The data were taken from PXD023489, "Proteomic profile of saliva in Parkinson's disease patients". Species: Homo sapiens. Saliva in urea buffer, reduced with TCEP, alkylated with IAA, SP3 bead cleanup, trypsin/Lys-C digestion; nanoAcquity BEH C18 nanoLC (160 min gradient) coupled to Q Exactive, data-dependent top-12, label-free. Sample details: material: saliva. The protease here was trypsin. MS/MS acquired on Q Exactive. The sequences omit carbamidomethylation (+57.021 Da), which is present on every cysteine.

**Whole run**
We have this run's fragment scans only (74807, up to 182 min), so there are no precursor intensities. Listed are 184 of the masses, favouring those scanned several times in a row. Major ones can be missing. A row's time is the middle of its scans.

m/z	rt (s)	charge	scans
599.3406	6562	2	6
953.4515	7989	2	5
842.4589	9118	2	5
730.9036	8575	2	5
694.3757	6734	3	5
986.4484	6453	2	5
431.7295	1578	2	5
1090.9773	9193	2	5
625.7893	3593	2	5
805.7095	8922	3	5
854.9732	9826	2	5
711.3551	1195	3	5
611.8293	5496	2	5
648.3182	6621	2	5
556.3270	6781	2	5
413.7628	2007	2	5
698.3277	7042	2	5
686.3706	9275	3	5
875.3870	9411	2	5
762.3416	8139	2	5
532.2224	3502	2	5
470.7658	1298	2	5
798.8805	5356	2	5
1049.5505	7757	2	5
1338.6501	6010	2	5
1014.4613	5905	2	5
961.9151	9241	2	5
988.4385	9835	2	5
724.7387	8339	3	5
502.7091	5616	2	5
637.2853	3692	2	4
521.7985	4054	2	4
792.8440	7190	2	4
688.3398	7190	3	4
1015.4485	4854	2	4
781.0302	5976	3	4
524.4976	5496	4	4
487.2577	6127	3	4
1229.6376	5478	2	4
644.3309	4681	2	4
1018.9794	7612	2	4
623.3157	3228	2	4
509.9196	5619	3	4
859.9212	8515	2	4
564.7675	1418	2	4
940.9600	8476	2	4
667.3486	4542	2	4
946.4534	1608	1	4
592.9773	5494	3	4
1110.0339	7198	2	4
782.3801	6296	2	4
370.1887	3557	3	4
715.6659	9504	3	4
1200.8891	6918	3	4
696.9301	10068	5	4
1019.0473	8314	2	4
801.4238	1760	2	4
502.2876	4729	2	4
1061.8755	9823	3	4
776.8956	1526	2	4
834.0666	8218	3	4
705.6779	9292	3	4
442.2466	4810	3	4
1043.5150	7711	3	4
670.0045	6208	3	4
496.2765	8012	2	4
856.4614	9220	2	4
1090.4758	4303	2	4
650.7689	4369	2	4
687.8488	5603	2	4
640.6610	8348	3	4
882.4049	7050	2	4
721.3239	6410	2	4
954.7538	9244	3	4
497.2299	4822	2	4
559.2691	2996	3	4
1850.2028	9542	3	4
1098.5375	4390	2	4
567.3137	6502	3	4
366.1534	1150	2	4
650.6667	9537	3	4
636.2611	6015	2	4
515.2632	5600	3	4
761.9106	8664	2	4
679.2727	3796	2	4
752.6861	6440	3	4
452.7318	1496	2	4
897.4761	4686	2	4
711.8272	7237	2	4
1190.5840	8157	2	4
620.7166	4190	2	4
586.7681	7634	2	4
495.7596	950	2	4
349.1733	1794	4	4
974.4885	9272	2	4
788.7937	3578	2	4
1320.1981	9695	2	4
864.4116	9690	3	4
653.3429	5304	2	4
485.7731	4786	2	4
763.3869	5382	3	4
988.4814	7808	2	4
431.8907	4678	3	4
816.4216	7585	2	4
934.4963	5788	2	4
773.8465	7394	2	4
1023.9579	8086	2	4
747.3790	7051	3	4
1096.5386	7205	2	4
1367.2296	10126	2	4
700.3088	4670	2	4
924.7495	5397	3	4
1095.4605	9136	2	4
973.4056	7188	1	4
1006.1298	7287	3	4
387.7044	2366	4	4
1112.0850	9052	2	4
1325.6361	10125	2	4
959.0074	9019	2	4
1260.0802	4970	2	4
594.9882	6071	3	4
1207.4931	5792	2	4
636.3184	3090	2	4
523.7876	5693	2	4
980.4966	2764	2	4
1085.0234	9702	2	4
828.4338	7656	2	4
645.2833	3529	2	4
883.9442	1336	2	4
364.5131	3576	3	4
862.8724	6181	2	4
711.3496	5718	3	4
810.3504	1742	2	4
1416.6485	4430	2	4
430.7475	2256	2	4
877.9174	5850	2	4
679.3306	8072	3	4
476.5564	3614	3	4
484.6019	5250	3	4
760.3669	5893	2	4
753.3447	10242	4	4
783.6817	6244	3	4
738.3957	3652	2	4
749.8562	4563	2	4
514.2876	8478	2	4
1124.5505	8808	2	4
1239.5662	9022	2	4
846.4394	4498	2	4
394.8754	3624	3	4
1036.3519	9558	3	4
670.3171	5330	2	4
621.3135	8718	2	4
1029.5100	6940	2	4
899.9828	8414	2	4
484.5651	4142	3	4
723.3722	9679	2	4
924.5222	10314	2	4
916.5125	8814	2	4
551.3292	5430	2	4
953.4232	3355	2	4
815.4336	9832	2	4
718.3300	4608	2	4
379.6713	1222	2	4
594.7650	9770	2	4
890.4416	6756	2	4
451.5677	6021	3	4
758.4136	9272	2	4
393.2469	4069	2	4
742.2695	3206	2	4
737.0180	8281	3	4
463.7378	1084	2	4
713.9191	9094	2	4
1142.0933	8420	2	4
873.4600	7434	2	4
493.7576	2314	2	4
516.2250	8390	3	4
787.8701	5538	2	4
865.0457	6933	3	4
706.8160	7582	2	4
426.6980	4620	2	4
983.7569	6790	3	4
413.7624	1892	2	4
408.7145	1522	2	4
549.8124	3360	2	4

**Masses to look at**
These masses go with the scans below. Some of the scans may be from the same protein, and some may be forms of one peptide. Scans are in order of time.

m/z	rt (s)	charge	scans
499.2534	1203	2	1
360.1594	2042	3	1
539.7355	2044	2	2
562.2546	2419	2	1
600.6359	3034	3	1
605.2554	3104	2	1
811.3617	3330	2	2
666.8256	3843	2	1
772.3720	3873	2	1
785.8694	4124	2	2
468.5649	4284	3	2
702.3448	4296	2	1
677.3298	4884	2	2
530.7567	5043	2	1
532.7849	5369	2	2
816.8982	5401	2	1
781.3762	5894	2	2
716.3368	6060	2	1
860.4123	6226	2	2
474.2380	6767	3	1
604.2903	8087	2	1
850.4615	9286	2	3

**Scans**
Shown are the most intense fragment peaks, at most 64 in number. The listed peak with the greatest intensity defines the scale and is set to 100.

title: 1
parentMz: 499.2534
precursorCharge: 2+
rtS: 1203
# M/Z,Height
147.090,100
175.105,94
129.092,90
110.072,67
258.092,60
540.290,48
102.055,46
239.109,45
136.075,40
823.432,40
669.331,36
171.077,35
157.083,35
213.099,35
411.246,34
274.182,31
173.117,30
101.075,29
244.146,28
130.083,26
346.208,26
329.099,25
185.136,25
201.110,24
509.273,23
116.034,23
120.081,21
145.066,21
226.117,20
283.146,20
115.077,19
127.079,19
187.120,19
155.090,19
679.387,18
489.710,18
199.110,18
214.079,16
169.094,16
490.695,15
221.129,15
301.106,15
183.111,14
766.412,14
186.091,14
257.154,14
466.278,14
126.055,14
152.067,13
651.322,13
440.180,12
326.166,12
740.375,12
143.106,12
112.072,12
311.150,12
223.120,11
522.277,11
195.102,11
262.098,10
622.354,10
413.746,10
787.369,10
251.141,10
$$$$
Peptide matches:
1. SSGSGLYAQK | 0.85
Assignments: {"346.208": "y_3+ +AQK", "509.273": "y_4+ +Y", "622.354": "y_5+ +L", "679.387": "y_6+ +G", "766.412": "y_7+ +S", "823.432": "y_8+ +G", "214.079": "b_3-H2O+", "136.075": "Imm-Y"}

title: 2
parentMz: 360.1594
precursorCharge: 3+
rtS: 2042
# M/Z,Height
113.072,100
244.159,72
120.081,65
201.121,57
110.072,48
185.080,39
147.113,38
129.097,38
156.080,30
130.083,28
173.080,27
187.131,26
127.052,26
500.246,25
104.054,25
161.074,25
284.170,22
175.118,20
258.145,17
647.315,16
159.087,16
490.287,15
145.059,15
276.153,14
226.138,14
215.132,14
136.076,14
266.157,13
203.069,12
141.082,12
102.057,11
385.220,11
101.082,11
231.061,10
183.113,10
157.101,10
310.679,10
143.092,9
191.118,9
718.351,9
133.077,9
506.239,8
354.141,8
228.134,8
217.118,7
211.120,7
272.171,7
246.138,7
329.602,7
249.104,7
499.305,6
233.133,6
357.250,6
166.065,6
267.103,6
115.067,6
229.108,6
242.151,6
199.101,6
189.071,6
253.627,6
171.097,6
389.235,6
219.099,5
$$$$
Peptide matches:
1. GMGDAFSEHK | 0.85
Assignments: {"147.113": "y_1+ +K", "284.170": "y_2+ +H", "500.246": "y_4+ +SE", "647.315": "y_5+ +F", "718.351": "y_6+ +A", "189.071": "b_2+ +GM", "161.074": "a_2+", "354.141": "SEH internal", "104.054": "Imm-M", "110.072": "Imm-H", "120.081": "Imm-F"}

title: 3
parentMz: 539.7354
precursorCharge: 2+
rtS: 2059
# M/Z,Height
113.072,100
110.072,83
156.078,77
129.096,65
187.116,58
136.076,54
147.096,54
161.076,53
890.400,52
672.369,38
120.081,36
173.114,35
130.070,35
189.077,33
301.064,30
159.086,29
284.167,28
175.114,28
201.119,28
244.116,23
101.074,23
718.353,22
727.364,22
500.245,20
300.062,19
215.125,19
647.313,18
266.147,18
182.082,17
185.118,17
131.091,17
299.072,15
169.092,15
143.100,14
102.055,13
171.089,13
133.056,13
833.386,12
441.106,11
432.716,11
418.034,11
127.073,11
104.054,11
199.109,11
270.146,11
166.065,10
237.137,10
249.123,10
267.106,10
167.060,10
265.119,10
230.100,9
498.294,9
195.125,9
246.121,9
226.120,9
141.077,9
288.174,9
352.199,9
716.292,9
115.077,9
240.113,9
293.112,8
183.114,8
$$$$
Same neutral mass as scan 2, at another charge and at about the same time. Shared peaks include scan 2's y_2+, y_4+, y_5+ and y_6+.
Peptide matches:
1. GMGDAFSEHK | 0.85
Assignments: {"284.167": "y_2+ +HK", "500.245": "y_4+ +SE", "647.313": "y_5+ +F", "718.353": "y_6+ +A", "833.386": "y_7+ +D", "890.400": "y_8+ +G", "161.076": "a_2+", "102.055": "Imm-E", "104.054": "Imm-M", "110.072": "Imm-H", "120.081": "Imm-F"}

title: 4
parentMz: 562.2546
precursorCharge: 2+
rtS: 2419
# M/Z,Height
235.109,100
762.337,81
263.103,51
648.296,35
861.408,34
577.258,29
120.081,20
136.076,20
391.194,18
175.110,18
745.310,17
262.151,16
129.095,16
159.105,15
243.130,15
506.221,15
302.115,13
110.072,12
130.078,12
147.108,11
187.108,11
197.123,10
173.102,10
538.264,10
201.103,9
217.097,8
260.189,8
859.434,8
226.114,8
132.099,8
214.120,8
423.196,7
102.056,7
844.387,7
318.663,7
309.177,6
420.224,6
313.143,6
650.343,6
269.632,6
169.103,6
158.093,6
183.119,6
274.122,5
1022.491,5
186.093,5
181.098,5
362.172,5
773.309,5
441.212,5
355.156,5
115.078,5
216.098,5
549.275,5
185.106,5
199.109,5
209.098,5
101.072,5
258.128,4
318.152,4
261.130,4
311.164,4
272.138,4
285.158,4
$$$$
Peptide matches:
1. DFVNAADESR | 0.99
Assignments: {"262.151": "y_2+ +SR", "391.194": "y_3+ +E", "506.221": "y_4+ +D", "577.258": "y_5+ +A", "648.296": "y_6+ +A", "762.337": "y_7+ +N", "861.408": "y_8+ +V", "263.103": "b_2+ +DF", "362.172": "b_3+ +V", "158.093": "y_1-NH3+", "745.310": "y_7-NH3+", "844.387": "y_8-NH3+", "235.109": "a_2+", "214.120": "VN internal", "285.158": "VNA internal", "102.056": "Imm-E", "120.081": "Imm-F"}

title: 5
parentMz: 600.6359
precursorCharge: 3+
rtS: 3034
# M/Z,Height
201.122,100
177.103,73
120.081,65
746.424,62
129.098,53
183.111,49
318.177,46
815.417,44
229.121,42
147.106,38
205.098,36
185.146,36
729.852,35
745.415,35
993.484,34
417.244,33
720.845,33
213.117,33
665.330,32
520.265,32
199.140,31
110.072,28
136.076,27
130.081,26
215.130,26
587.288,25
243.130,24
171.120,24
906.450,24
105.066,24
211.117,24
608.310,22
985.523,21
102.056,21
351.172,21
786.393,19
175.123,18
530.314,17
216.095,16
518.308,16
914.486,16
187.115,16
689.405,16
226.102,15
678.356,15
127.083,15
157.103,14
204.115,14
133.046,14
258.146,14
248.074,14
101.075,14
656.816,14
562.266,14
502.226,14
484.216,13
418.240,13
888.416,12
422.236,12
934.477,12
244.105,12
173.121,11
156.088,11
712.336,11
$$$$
Peptide matches:
1. EVIENTEAVHQQFQK | 0.99
Assignments: {"422.236": "y_3+ +FQK", "678.356": "y_5+ +QQ", "815.417": "y_6+ +H", "914.486": "y_7+ +V", "985.523": "y_8+ +A", "608.310": "y_10++ +TE", "665.330": "y_11++ +N", "729.852": "y_12++ +E", "786.393": "y_13++ +I", "229.121": "b_2+ +EV", "258.146": "y_2-NH3+", "656.816": "y_11-NH3++", "720.845": "y_12-H2O++", "102.056": "a_1+", "201.122": "a_2+", "110.072": "Imm-H", "120.081": "Imm-F"}

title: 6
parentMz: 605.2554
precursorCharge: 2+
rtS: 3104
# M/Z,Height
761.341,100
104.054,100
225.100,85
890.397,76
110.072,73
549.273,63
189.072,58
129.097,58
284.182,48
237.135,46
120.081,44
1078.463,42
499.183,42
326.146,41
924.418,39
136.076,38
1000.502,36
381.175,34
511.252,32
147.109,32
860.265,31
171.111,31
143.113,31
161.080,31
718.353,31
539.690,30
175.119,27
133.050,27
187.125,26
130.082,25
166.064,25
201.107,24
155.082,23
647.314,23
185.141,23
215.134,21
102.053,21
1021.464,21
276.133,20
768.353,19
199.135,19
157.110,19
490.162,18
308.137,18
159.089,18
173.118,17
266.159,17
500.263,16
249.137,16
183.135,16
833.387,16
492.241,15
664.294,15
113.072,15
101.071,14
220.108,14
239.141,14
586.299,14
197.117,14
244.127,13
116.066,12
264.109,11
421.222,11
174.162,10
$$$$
Compared with scan 3, this peptide measures about 131.04 Da heavier. Shared peaks include that scan's y_5+, y_6+, y_7+ and y_8+.
Peptide matches:
1. MGMGDAFSEHK | 0.99
Assignments: {"647.314": "y_5+", "718.353": "y_6+ +A", "833.387": "y_7+ +D", "890.397": "y_8+ +G", "1078.463": "y_10+ +GM", "189.072": "b_2+ +MG", "104.054": "Imm-M", "110.072": "Imm-H", "120.081": "Imm-F"}

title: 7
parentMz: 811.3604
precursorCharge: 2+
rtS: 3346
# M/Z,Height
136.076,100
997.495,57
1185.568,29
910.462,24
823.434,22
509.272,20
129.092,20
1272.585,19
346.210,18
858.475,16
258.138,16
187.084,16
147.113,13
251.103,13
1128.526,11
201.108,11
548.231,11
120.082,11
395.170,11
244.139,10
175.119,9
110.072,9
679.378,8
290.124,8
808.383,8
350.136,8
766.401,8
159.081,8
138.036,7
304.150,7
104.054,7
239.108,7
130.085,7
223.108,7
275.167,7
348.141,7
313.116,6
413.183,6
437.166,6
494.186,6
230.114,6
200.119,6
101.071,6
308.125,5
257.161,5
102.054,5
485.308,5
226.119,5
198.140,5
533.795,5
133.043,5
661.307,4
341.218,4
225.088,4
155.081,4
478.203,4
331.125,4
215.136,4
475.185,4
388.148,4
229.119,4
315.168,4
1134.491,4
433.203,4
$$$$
Compared with scan 1, the neutral mass is about 624.21 Da heavier. The peaks in common include that scan's y_3+, y_4+, y_6+, y_7+ and y_8+.
Peptide matches:
1. ADYSGMSSGSGLYAQK | 0.99
Assignments: {"147.113": "y_1+ +K", "275.167": "y_2+ +Q", "346.210": "y_3+ +A", "509.272": "y_4+ +Y", "679.378": "y_6+ +GL", "766.401": "y_7+ +S", "823.434": "y_8+ +G", "910.462": "y_9+ +S", "997.495": "y_10+ +S", "1128.526": "y_11+ +M", "1185.568": "y_12+ +G", "1272.585": "y_13+ +S", "350.136": "b_3+ +ADY", "437.166": "b_4+ +S", "494.186": "b_5+ +G", "130.085": "y_1-NH3+", "257.161": "y_2-H2O+", "223.108": "YS-CO internal", "251.103": "YS internal", "308.125": "YSG internal", "315.168": "GSGL internal", "101.071": "Imm-Q", "104.054": "Imm-M", "136.076": "Imm-Y"}

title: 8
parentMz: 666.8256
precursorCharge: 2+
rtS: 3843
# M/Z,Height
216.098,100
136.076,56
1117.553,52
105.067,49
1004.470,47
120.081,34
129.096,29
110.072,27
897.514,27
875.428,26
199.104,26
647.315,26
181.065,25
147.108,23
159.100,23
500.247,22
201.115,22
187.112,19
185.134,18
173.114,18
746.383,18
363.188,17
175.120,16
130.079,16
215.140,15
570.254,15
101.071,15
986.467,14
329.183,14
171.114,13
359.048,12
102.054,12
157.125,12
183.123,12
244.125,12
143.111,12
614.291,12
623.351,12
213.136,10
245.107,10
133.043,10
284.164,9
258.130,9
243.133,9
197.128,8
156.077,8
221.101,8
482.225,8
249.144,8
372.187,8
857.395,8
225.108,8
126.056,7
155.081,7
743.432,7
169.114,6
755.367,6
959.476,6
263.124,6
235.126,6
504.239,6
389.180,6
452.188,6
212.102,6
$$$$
Peptide matches:
1. SQLEEVFHSEK | 0.99
Assignments: {"363.188": "y_3+ +SEK", "500.247": "y_4+ +H", "647.315": "y_5+ +F", "746.383": "y_6+ +V", "875.428": "y_7+ +E", "1004.470": "y_8+ +E", "1117.553": "y_9+ +L", "216.098": "b_2+ +SQ", "329.183": "b_3+ +L", "986.467": "y_8-H2O+", "101.071": "Imm-Q", "102.054": "Imm-E", "110.072": "Imm-H", "120.081": "Imm-F"}

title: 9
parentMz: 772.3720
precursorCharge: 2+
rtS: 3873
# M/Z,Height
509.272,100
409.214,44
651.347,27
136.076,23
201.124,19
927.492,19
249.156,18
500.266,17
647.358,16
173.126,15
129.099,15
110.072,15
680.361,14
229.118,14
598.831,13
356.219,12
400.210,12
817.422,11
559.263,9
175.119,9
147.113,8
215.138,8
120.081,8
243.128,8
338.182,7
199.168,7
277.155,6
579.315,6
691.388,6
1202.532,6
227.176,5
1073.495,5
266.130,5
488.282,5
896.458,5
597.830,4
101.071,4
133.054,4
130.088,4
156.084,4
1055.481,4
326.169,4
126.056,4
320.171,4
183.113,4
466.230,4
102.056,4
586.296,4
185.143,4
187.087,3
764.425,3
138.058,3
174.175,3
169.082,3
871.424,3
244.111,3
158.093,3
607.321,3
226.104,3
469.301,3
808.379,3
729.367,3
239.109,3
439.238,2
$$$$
Relative to scan 5, this peptide measures about 256.16 Da lighter. Recurring here: that scan's b_2+. Moved by the same mass: that scan's y_6+ to 559.263 (y_4+ here), y_8+ to 729.367 (y_6+ here).
Peptide matches:
1. EVIENTEAVHQQF | 0.70
Assignments: {"559.263": "y_4+", "729.367": "y_6+ +AV", "1073.495": "y_9+ +NTE", "1202.532": "y_10+ +E", "229.118": "b_2+ +EV", "1055.481": "y_9-H2O+", "102.056": "a_1+", "201.124": "a_2+", "101.071": "Imm-Q", "110.072": "Imm-H", "120.081": "Imm-F"}

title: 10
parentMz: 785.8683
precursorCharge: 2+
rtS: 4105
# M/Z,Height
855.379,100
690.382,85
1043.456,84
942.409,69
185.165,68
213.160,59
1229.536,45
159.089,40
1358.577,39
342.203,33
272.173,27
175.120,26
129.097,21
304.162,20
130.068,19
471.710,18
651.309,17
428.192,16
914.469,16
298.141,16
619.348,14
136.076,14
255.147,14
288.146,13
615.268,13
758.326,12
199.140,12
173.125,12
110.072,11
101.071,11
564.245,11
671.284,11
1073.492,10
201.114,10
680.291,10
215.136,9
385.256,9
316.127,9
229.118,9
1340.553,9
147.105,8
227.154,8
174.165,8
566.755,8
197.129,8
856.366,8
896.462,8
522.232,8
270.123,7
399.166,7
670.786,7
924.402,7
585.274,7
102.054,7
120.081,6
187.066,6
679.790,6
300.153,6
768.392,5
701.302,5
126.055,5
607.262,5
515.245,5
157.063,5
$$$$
Peptide matches:
1. LVEWTSPGHMEER | 0.99
Assignments: {"175.120": "y_1+ +R", "304.162": "y_2+ +E", "564.245": "y_4+ +ME", "701.302": "y_5+ +H", "758.326": "y_6+ +G", "855.379": "y_7+ +P", "428.192": "y_7++", "942.409": "y_8+ +S", "471.710": "y_8++", "1043.456": "y_9+ +T", "522.232": "y_9++", "1229.536": "y_10+ +W", "615.268": "y_10++", "1358.577": "y_11+ +E", "679.790": "y_11++", "213.160": "b_2+ +LV", "342.203": "b_3+ +E", "924.402": "y_8-H2O+", "670.786": "y_11-H2O++", "671.284": "y_11-NH3++", "185.165": "a_2+", "229.118": "VE internal", "316.127": "EW internal", "102.054": "Imm-E", "110.072": "Imm-H", "159.089": "Imm-W"}

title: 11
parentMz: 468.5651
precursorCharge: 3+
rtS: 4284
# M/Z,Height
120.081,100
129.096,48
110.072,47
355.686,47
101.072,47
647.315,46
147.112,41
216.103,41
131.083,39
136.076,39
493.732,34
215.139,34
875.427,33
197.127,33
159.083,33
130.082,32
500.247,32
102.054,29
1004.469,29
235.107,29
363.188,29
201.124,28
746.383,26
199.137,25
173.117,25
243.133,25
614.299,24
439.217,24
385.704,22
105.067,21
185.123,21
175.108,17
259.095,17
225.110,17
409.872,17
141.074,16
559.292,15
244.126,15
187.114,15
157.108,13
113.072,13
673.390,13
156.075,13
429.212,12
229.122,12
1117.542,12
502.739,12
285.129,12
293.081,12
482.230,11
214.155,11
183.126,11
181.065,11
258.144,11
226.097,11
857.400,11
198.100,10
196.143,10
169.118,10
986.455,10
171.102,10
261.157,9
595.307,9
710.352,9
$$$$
Against scan 8, the neutral mass is about 71.04 Da heavier. Shared peaks include that scan's y_3+, y_4+, y_5+, y_6+, y_7+ and y_8+.
Peptide matches:
1. ASQLEEVFHSEK | 0.99
Assignments: {"147.112": "y_1+ +K", "363.188": "y_3+ +SE", "500.247": "y_4+ +H", "647.315": "y_5+ +F", "746.383": "y_6+ +V", "875.427": "y_7+ +E", "1004.469": "y_8+ +E", "502.739": "y_8++", "258.144": "y_2-H2O+", "429.212": "y_7-H2O++", "986.455": "y_8-H2O+", "493.732": "y_8-H2O++", "614.299": "y_10-H2O++", "131.083": "a_2+", "101.072": "Imm-Q", "102.054": "Imm-E", "110.072": "Imm-H", "120.081": "Imm-F"}

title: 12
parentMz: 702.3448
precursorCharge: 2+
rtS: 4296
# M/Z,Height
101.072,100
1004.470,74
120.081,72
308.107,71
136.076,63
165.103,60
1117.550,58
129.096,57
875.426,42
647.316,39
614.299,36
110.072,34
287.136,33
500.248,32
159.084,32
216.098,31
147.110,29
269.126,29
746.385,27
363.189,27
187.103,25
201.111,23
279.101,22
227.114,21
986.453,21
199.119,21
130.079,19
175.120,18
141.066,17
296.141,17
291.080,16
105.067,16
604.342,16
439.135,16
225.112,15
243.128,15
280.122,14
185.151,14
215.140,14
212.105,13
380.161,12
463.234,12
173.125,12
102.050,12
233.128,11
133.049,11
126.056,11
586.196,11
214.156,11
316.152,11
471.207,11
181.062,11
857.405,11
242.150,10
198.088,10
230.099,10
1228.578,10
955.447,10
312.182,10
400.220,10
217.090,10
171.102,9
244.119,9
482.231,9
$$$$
Same neutral mass as scan 11, at another charge and at about the same time. Recurring here: scan 11's y_3+, y_4+, y_5+, y_6+, y_7+ and y_8+.
Peptide matches:
1. ASQLEEVFHSEK | 0.99
Assignments: {"363.189": "y_3+ +SEK", "500.248": "y_4+ +H", "647.316": "y_5+ +F", "746.385": "y_6+ +V", "875.426": "y_7+ +E", "1004.470": "y_8+ +E", "1117.550": "y_9+ +L", "287.136": "b_3+ +ASQ", "400.220": "b_4+ +L", "986.453": "y_8-H2O+", "1228.578": "y_10-NH3+", "614.299": "y_10-H2O++", "141.066": "b_2-H2O+", "269.126": "b_3-H2O+", "101.072": "Imm-Q", "110.072": "Imm-H", "120.081": "Imm-F"}

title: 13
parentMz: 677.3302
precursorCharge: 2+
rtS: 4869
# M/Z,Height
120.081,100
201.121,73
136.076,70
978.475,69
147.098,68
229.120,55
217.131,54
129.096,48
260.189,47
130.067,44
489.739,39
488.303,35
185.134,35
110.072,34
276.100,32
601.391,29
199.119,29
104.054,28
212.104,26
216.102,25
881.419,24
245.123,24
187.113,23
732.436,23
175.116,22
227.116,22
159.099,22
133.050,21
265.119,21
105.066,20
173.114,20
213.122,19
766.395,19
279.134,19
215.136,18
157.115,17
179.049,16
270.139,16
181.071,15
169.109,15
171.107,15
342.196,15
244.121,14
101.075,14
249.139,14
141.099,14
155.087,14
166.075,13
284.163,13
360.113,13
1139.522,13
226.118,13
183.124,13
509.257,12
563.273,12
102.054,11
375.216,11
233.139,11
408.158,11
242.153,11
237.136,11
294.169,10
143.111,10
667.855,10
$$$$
Peptide matches:
1. DLFPDGSISSSTK | 0.90
Assignments: {"509.257": "y_5+", "766.395": "y_8+ +GSI", "881.419": "y_9+ +D", "978.475": "y_10+ +P", "489.739": "y_10++", "563.273": "y_11++ +F", "229.120": "b_2+ +DL", "201.121": "a_2+", "120.081": "Imm-F"}

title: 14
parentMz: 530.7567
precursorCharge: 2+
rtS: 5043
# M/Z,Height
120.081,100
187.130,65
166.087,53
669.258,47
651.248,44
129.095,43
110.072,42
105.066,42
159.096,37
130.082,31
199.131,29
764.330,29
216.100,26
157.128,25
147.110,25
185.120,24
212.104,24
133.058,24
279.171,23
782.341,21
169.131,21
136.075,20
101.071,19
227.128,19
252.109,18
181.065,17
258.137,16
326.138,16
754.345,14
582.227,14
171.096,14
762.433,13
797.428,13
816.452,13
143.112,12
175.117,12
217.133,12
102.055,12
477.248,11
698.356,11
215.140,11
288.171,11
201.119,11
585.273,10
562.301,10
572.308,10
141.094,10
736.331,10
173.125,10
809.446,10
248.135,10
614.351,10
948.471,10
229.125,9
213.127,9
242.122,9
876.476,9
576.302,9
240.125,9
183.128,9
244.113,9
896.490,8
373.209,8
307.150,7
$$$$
Peptide matches:
1. HNESNSILF | 0.99
Assignments: {"166.087": "y_1+ +F", "279.171": "y_2+ +L", "252.109": "b_2+ +HN", "582.227": "b_5+ +ESN", "669.258": "b_6+ +S", "782.341": "b_7+ +I", "576.302": "y_5-NH3+", "651.248": "b_6-H2O+", "764.330": "b_7-H2O+", "754.345": "a_7+", "102.055": "Imm-E", "110.072": "Imm-H", "120.081": "Imm-F"}

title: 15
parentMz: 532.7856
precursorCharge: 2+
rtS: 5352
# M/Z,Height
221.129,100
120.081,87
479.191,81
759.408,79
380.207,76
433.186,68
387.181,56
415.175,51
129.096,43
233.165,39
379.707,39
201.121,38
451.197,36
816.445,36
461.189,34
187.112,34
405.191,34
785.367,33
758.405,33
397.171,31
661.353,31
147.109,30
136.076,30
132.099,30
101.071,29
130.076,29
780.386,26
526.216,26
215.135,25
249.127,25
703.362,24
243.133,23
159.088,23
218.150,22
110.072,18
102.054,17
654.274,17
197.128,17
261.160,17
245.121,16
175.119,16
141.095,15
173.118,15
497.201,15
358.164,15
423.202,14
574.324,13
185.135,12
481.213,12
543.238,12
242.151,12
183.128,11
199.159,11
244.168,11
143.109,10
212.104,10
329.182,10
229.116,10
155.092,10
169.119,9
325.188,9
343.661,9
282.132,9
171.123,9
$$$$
Peptide matches:
1. TFLEDLQAK | 0.65
Assignments: {"218.150": "y_2+ +AK", "574.324": "y_5+ +DLQ", "703.362": "y_6+ +E", "816.445": "y_7+ +L", "249.127": "b_2+ +TF", "201.121": "y_2-NH3+", "329.182": "y_3-NH3+", "221.129": "a_2+", "101.071": "Imm-Q", "102.054": "Imm-E", "120.081": "Imm-F"}

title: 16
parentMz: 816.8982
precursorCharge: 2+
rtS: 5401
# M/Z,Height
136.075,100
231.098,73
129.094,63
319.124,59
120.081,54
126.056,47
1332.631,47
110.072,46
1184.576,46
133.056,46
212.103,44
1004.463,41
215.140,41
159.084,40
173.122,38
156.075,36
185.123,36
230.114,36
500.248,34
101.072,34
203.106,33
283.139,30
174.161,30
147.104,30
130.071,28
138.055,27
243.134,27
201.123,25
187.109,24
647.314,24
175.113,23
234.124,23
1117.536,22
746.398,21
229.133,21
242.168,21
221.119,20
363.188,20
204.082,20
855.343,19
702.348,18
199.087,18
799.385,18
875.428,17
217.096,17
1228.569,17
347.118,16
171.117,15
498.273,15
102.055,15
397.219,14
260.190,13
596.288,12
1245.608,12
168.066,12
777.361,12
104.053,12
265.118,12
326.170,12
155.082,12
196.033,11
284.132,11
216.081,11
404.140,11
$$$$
Compared with scan 12, this peptide measures about 229.11 Da heavier. Recurring here: scan 12's y_3+, y_4+, y_5+, y_6+, y_7+, y_8+ and y_9+.
Peptide matches:
1. GATASQLEEVFHSEK | 0.99
Assignments: {"363.188": "y_3+ +SEK", "500.248": "y_4+ +H", "647.314": "y_5+ +F", "746.398": "y_6+ +V", "875.428": "y_7+ +E", "1004.463": "y_8+ +E", "1117.536": "y_9+ +L", "1245.608": "y_10+ +Q", "1332.631": "y_11+ +S", "702.348": "y_12++ +A", "230.114": "b_3+ +GAT", "1228.569": "y_10-NH3+", "212.103": "b_3-H2O+", "283.139": "b_4-H2O+", "101.072": "a_2+", "102.055": "Imm-E", "110.072": "Imm-H", "120.081": "Imm-F"}

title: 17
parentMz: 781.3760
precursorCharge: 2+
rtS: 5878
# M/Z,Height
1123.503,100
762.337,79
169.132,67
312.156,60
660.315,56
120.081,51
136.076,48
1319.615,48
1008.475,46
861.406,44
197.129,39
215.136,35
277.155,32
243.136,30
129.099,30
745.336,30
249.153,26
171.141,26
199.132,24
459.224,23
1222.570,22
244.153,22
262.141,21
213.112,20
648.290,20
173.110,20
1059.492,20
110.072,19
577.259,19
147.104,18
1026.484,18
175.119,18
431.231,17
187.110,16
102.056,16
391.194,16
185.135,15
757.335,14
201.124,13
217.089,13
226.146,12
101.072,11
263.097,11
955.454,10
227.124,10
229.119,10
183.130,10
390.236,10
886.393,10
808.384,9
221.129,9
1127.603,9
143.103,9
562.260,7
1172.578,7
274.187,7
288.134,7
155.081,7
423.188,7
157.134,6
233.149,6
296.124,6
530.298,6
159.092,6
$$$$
Relative to scan 4, this peptide measures about 438.24 Da heavier. Recurring here: that scan's y_3+, y_5+, y_6+, y_7+ and y_8+.
Peptide matches:
1. LEPVDFVNAADESR | 0.99
Assignments: {"175.119": "y_1+ +R", "391.194": "y_3+ +ES", "577.259": "y_5+ +AD", "648.290": "y_6+ +A", "762.337": "y_7+ +N", "861.406": "y_8+ +V", "1008.475": "y_9+ +F", "1123.503": "y_10+ +D", "562.260": "y_10++", "1222.570": "y_11+ +V", "1319.615": "y_12+ +P", "660.315": "y_12++", "243.136": "b_2+ +LE", "169.132": "PV-CO internal", "197.129": "PV internal", "312.156": "PVD internal", "459.224": "PVDF internal", "102.056": "Imm-E", "120.081": "Imm-F"}

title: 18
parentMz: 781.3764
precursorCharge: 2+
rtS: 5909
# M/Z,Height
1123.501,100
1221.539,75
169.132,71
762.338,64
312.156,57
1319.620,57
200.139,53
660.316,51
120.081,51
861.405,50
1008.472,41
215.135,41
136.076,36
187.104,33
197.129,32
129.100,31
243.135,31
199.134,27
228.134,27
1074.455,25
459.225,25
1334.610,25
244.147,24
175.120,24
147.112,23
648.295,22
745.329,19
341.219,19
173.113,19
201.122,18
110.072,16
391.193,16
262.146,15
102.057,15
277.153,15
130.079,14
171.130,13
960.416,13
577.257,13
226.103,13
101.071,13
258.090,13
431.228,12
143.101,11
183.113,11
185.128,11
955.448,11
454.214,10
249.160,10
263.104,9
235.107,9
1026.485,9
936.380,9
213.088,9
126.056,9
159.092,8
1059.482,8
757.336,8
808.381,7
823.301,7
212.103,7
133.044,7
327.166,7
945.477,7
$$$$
The same precursor as scan 17. The peaks in common include that scan's y_5+, y_6+, y_7+, y_8+, y_9+, y_10+, y_12+ and y_12++.
Peptide matches:
1. LEPVDFVNAADESR | 0.99
Assignments: {"175.120": "y_1+ +R", "391.193": "y_3+ +ES", "577.257": "y_5+ +AD", "648.295": "y_6+ +A", "762.338": "y_7+ +N", "861.405": "y_8+ +V", "1008.472": "y_9+ +F", "1123.501": "y_10+ +D", "1319.620": "y_12+ +PV", "660.316": "y_12++", "243.135": "b_2+ +LE", "312.156": "PVD internal", "459.225": "PVDF internal", "120.081": "Imm-F"}

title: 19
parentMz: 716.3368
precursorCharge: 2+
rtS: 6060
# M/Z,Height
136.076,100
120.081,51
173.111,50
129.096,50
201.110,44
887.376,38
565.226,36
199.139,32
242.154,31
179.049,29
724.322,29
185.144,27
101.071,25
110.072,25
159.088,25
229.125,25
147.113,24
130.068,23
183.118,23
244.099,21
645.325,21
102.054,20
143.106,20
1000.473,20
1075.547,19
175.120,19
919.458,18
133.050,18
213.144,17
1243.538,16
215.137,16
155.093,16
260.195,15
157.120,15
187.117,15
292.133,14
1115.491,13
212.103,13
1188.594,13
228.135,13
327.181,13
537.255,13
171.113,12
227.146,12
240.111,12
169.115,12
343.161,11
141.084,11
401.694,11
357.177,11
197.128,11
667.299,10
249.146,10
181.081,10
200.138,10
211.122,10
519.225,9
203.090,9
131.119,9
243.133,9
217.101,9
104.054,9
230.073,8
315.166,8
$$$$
Peptide matches:
1. HATGNWGYLDQVA | 0.70
Assignments: {"667.299": "b_6+", "724.322": "b_7+ +G", "887.376": "b_8+ +Y", "1000.473": "b_9+ +L", "1115.491": "b_10+ +D", "1243.538": "b_11+ +Q", "171.113": "y_2-H2O+", "101.071": "Imm-Q", "110.072": "Imm-H", "136.076": "Imm-Y"}

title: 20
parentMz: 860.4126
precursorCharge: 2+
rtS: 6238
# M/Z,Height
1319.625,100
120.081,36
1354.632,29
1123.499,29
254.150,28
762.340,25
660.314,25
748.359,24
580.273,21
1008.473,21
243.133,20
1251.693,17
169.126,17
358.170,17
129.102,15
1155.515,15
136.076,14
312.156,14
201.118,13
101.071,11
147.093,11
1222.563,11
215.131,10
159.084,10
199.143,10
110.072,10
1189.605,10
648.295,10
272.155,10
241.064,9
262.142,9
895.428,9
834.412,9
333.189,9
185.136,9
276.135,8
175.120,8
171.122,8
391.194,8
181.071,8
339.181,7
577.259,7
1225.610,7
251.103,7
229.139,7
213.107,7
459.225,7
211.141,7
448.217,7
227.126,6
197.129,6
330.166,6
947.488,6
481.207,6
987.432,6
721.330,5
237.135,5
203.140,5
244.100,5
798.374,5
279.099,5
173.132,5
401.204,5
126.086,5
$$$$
Compared with scan 18, this peptide measures about 158.07 Da heavier. Recurring here: scan 18's y_3+, y_5+, y_6+, y_7+, y_9+, y_10+, y_12+ and y_12++. Shifted by that mass: that scan's b_2+ to 401.204 (b_4+ here).
Peptide matches:
1. ASLEPVDFVNAADESR | 0.99
Assignments: {"175.120": "y_1+ +R", "391.194": "y_3+ +ES", "577.259": "y_5+ +AD", "648.295": "y_6+ +A", "762.340": "y_7+ +N", "1008.473": "y_9+ +FV", "1123.499": "y_10+ +D", "1222.563": "y_11+ +V", "1319.625": "y_12+ +P", "660.314": "y_12++", "401.204": "b_4+", "254.150": "b_3-H2O+", "312.156": "PVD internal", "330.166": "SLE internal", "459.225": "PVDF internal", "120.081": "Imm-F"}

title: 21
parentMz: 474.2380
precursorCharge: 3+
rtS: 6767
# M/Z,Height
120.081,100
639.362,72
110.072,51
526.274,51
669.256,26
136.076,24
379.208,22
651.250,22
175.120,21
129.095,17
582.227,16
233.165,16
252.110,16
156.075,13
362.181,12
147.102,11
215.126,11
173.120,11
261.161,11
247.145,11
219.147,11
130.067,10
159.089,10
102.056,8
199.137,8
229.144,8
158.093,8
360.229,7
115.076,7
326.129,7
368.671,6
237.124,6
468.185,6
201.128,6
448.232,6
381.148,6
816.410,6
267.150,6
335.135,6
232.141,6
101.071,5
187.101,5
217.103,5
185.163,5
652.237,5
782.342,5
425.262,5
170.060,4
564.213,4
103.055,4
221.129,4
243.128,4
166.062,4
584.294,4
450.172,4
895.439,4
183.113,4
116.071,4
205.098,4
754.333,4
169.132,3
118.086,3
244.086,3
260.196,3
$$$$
Compared with scan 14, the neutral mass is about 360.19 Da heavier. Recurring here: that scan's b_2+, b_5+, b_6+ and b_7+. Shifted by that mass: that scan's y_1+ to 526.274 (y_4+ here), y_2+ to 639.362 (y_5+ here).
Peptide matches:
1. HNESNSILFFGR | 0.99
Assignments: {"175.120": "y_1+ +R", "232.141": "y_2+ +G", "379.208": "y_3+ +F", "526.274": "y_4+ +F", "639.362": "y_5+ +L", "252.110": "b_2+ +HN", "381.148": "b_3+ +E", "468.185": "b_4+ +S", "582.227": "b_5+ +N", "669.256": "b_6+ +S", "335.135": "b_6++", "782.342": "b_7+ +I", "895.439": "b_8+ +L", "158.093": "y_1-NH3+", "362.181": "y_3-NH3+", "450.172": "b_4-H2O+", "564.213": "b_5-H2O+", "651.250": "b_6-H2O+", "652.237": "b_6-NH3+", "326.129": "b_6-H2O++", "205.098": "FG internal", "233.165": "LF-CO internal", "261.161": "LF internal", "102.056": "Imm-E", "110.072": "Imm-H", "120.081": "Imm-F"}

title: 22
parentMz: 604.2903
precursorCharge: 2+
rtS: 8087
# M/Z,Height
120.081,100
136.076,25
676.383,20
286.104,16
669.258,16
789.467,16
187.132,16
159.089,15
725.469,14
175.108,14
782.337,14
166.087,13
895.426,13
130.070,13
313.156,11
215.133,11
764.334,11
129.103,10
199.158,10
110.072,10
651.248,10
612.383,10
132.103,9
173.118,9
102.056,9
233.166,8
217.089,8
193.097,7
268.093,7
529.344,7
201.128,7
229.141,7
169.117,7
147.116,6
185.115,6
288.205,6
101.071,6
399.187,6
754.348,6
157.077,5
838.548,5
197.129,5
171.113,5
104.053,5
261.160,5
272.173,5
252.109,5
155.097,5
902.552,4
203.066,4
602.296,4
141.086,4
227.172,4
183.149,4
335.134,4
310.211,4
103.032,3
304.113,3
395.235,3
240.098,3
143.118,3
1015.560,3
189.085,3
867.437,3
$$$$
Compared with scan 14, this peptide measures about 147.07 Da heavier. Recurring here: scan 14's b_2+, b_6+, b_7+ and y_1+.
Peptide matches:
1. HNESNSILFF | 0.99
Assignments: {"166.087": "y_1+ +F", "313.156": "y_2+ +F", "252.109": "b_2+ +HN", "669.258": "b_6+", "335.134": "b_6++", "782.337": "b_7+ +I", "895.426": "b_8+ +L", "651.248": "b_6-H2O+", "764.334": "b_7-H2O+", "754.348": "a_7+", "867.437": "a_8+", "102.056": "Imm-E", "110.072": "Imm-H", "120.081": "Imm-F"}

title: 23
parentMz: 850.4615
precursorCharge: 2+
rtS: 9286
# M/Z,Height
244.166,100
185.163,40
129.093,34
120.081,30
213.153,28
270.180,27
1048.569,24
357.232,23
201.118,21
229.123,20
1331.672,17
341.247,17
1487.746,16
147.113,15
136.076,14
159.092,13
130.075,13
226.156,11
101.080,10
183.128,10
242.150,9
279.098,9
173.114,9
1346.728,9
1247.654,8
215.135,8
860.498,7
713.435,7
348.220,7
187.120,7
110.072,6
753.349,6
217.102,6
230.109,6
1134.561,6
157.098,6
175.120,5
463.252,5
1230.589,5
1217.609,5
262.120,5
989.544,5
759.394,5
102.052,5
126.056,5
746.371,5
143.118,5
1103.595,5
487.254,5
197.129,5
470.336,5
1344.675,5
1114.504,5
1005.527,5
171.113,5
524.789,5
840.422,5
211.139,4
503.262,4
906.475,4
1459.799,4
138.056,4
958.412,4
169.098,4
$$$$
Peptide matches:
1. IVGVNNNEFGWLIPK | 0.99
Assignments: {"147.113": "y_1+ +K", "244.166": "y_2+ +P", "470.336": "y_4+ +LI", "713.435": "y_6+ +GW", "860.498": "y_7+ +F", "989.544": "y_8+ +E", "1103.595": "y_9+ +N", "1217.609": "y_10+ +N", "1331.672": "y_11+ +N", "1487.746": "y_13+ +GV", "270.180": "b_3+ +IVG", "840.422": "b_8+", "1230.589": "b_11+ +FGW", "226.156": "y_2-H2O+", "185.163": "a_2+", "157.098": "VG internal", "120.081": "Imm-F", "159.092": "Imm-W"}

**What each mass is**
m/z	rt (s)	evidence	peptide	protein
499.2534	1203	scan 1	SSGSGLYAQK	SERPINB13
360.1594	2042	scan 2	GMGDAFSEHK	SERPINB13
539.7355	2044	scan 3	GMGDAFSEHK	SERPINB13
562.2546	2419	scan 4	DFVNAADESR	SERPINB13
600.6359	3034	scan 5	EVIENTEAVHQQFQK	SERPINB13
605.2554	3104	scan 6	MGMGDAFSEHK	SERPINB13
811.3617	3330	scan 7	ADYSGMSSGSGLYAQK	SERPINB13
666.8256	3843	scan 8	SQLEEVFHSEK	SERPINB13
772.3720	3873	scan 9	EVIENTEAVHQQF (uncertain)	SERPINB13, if the peptide is right
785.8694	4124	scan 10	LVEWTSPGHMEER	SERPINB13
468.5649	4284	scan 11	ASQLEEVFHSEK	SERPINB13
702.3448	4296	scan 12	ASQLEEVFHSEK	SERPINB13
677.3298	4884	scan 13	DLFPDGSISSSTK	SERPINB13
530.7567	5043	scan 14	HNESNSILF	SERPINB13
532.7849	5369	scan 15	TFLEDLQAK (uncertain)	SERPINB13, if the peptide is right
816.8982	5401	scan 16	GATASQLEEVFHSEK	SERPINB13
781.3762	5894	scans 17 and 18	LEPVDFVNAADESR	SERPINB13
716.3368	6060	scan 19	HATGNWGYLDQVA (uncertain)	CES2, if the peptide is right
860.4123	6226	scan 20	ASLEPVDFVNAADESR	SERPINB13
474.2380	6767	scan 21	HNESNSILFFGR	SERPINB13
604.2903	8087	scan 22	HNESNSILFF	SERPINB13
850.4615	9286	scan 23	IVGVNNNEFGWLIPK	CES2

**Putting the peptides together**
- Scans 1, 2, 3, 4, 5, 6, 7, 8, 10, 11, 12, 13, 14, 16, 17, 18, 20, 21 and 22: 16 peptides of Serpin B13 (SERPINB13, Q9UIV8). These scans cover residues 47-61, 74-88, 130-145, 162-174, 267-279, 303-329 and 376-387 of its 391 residues. Scans 9 and 15 may belong here too.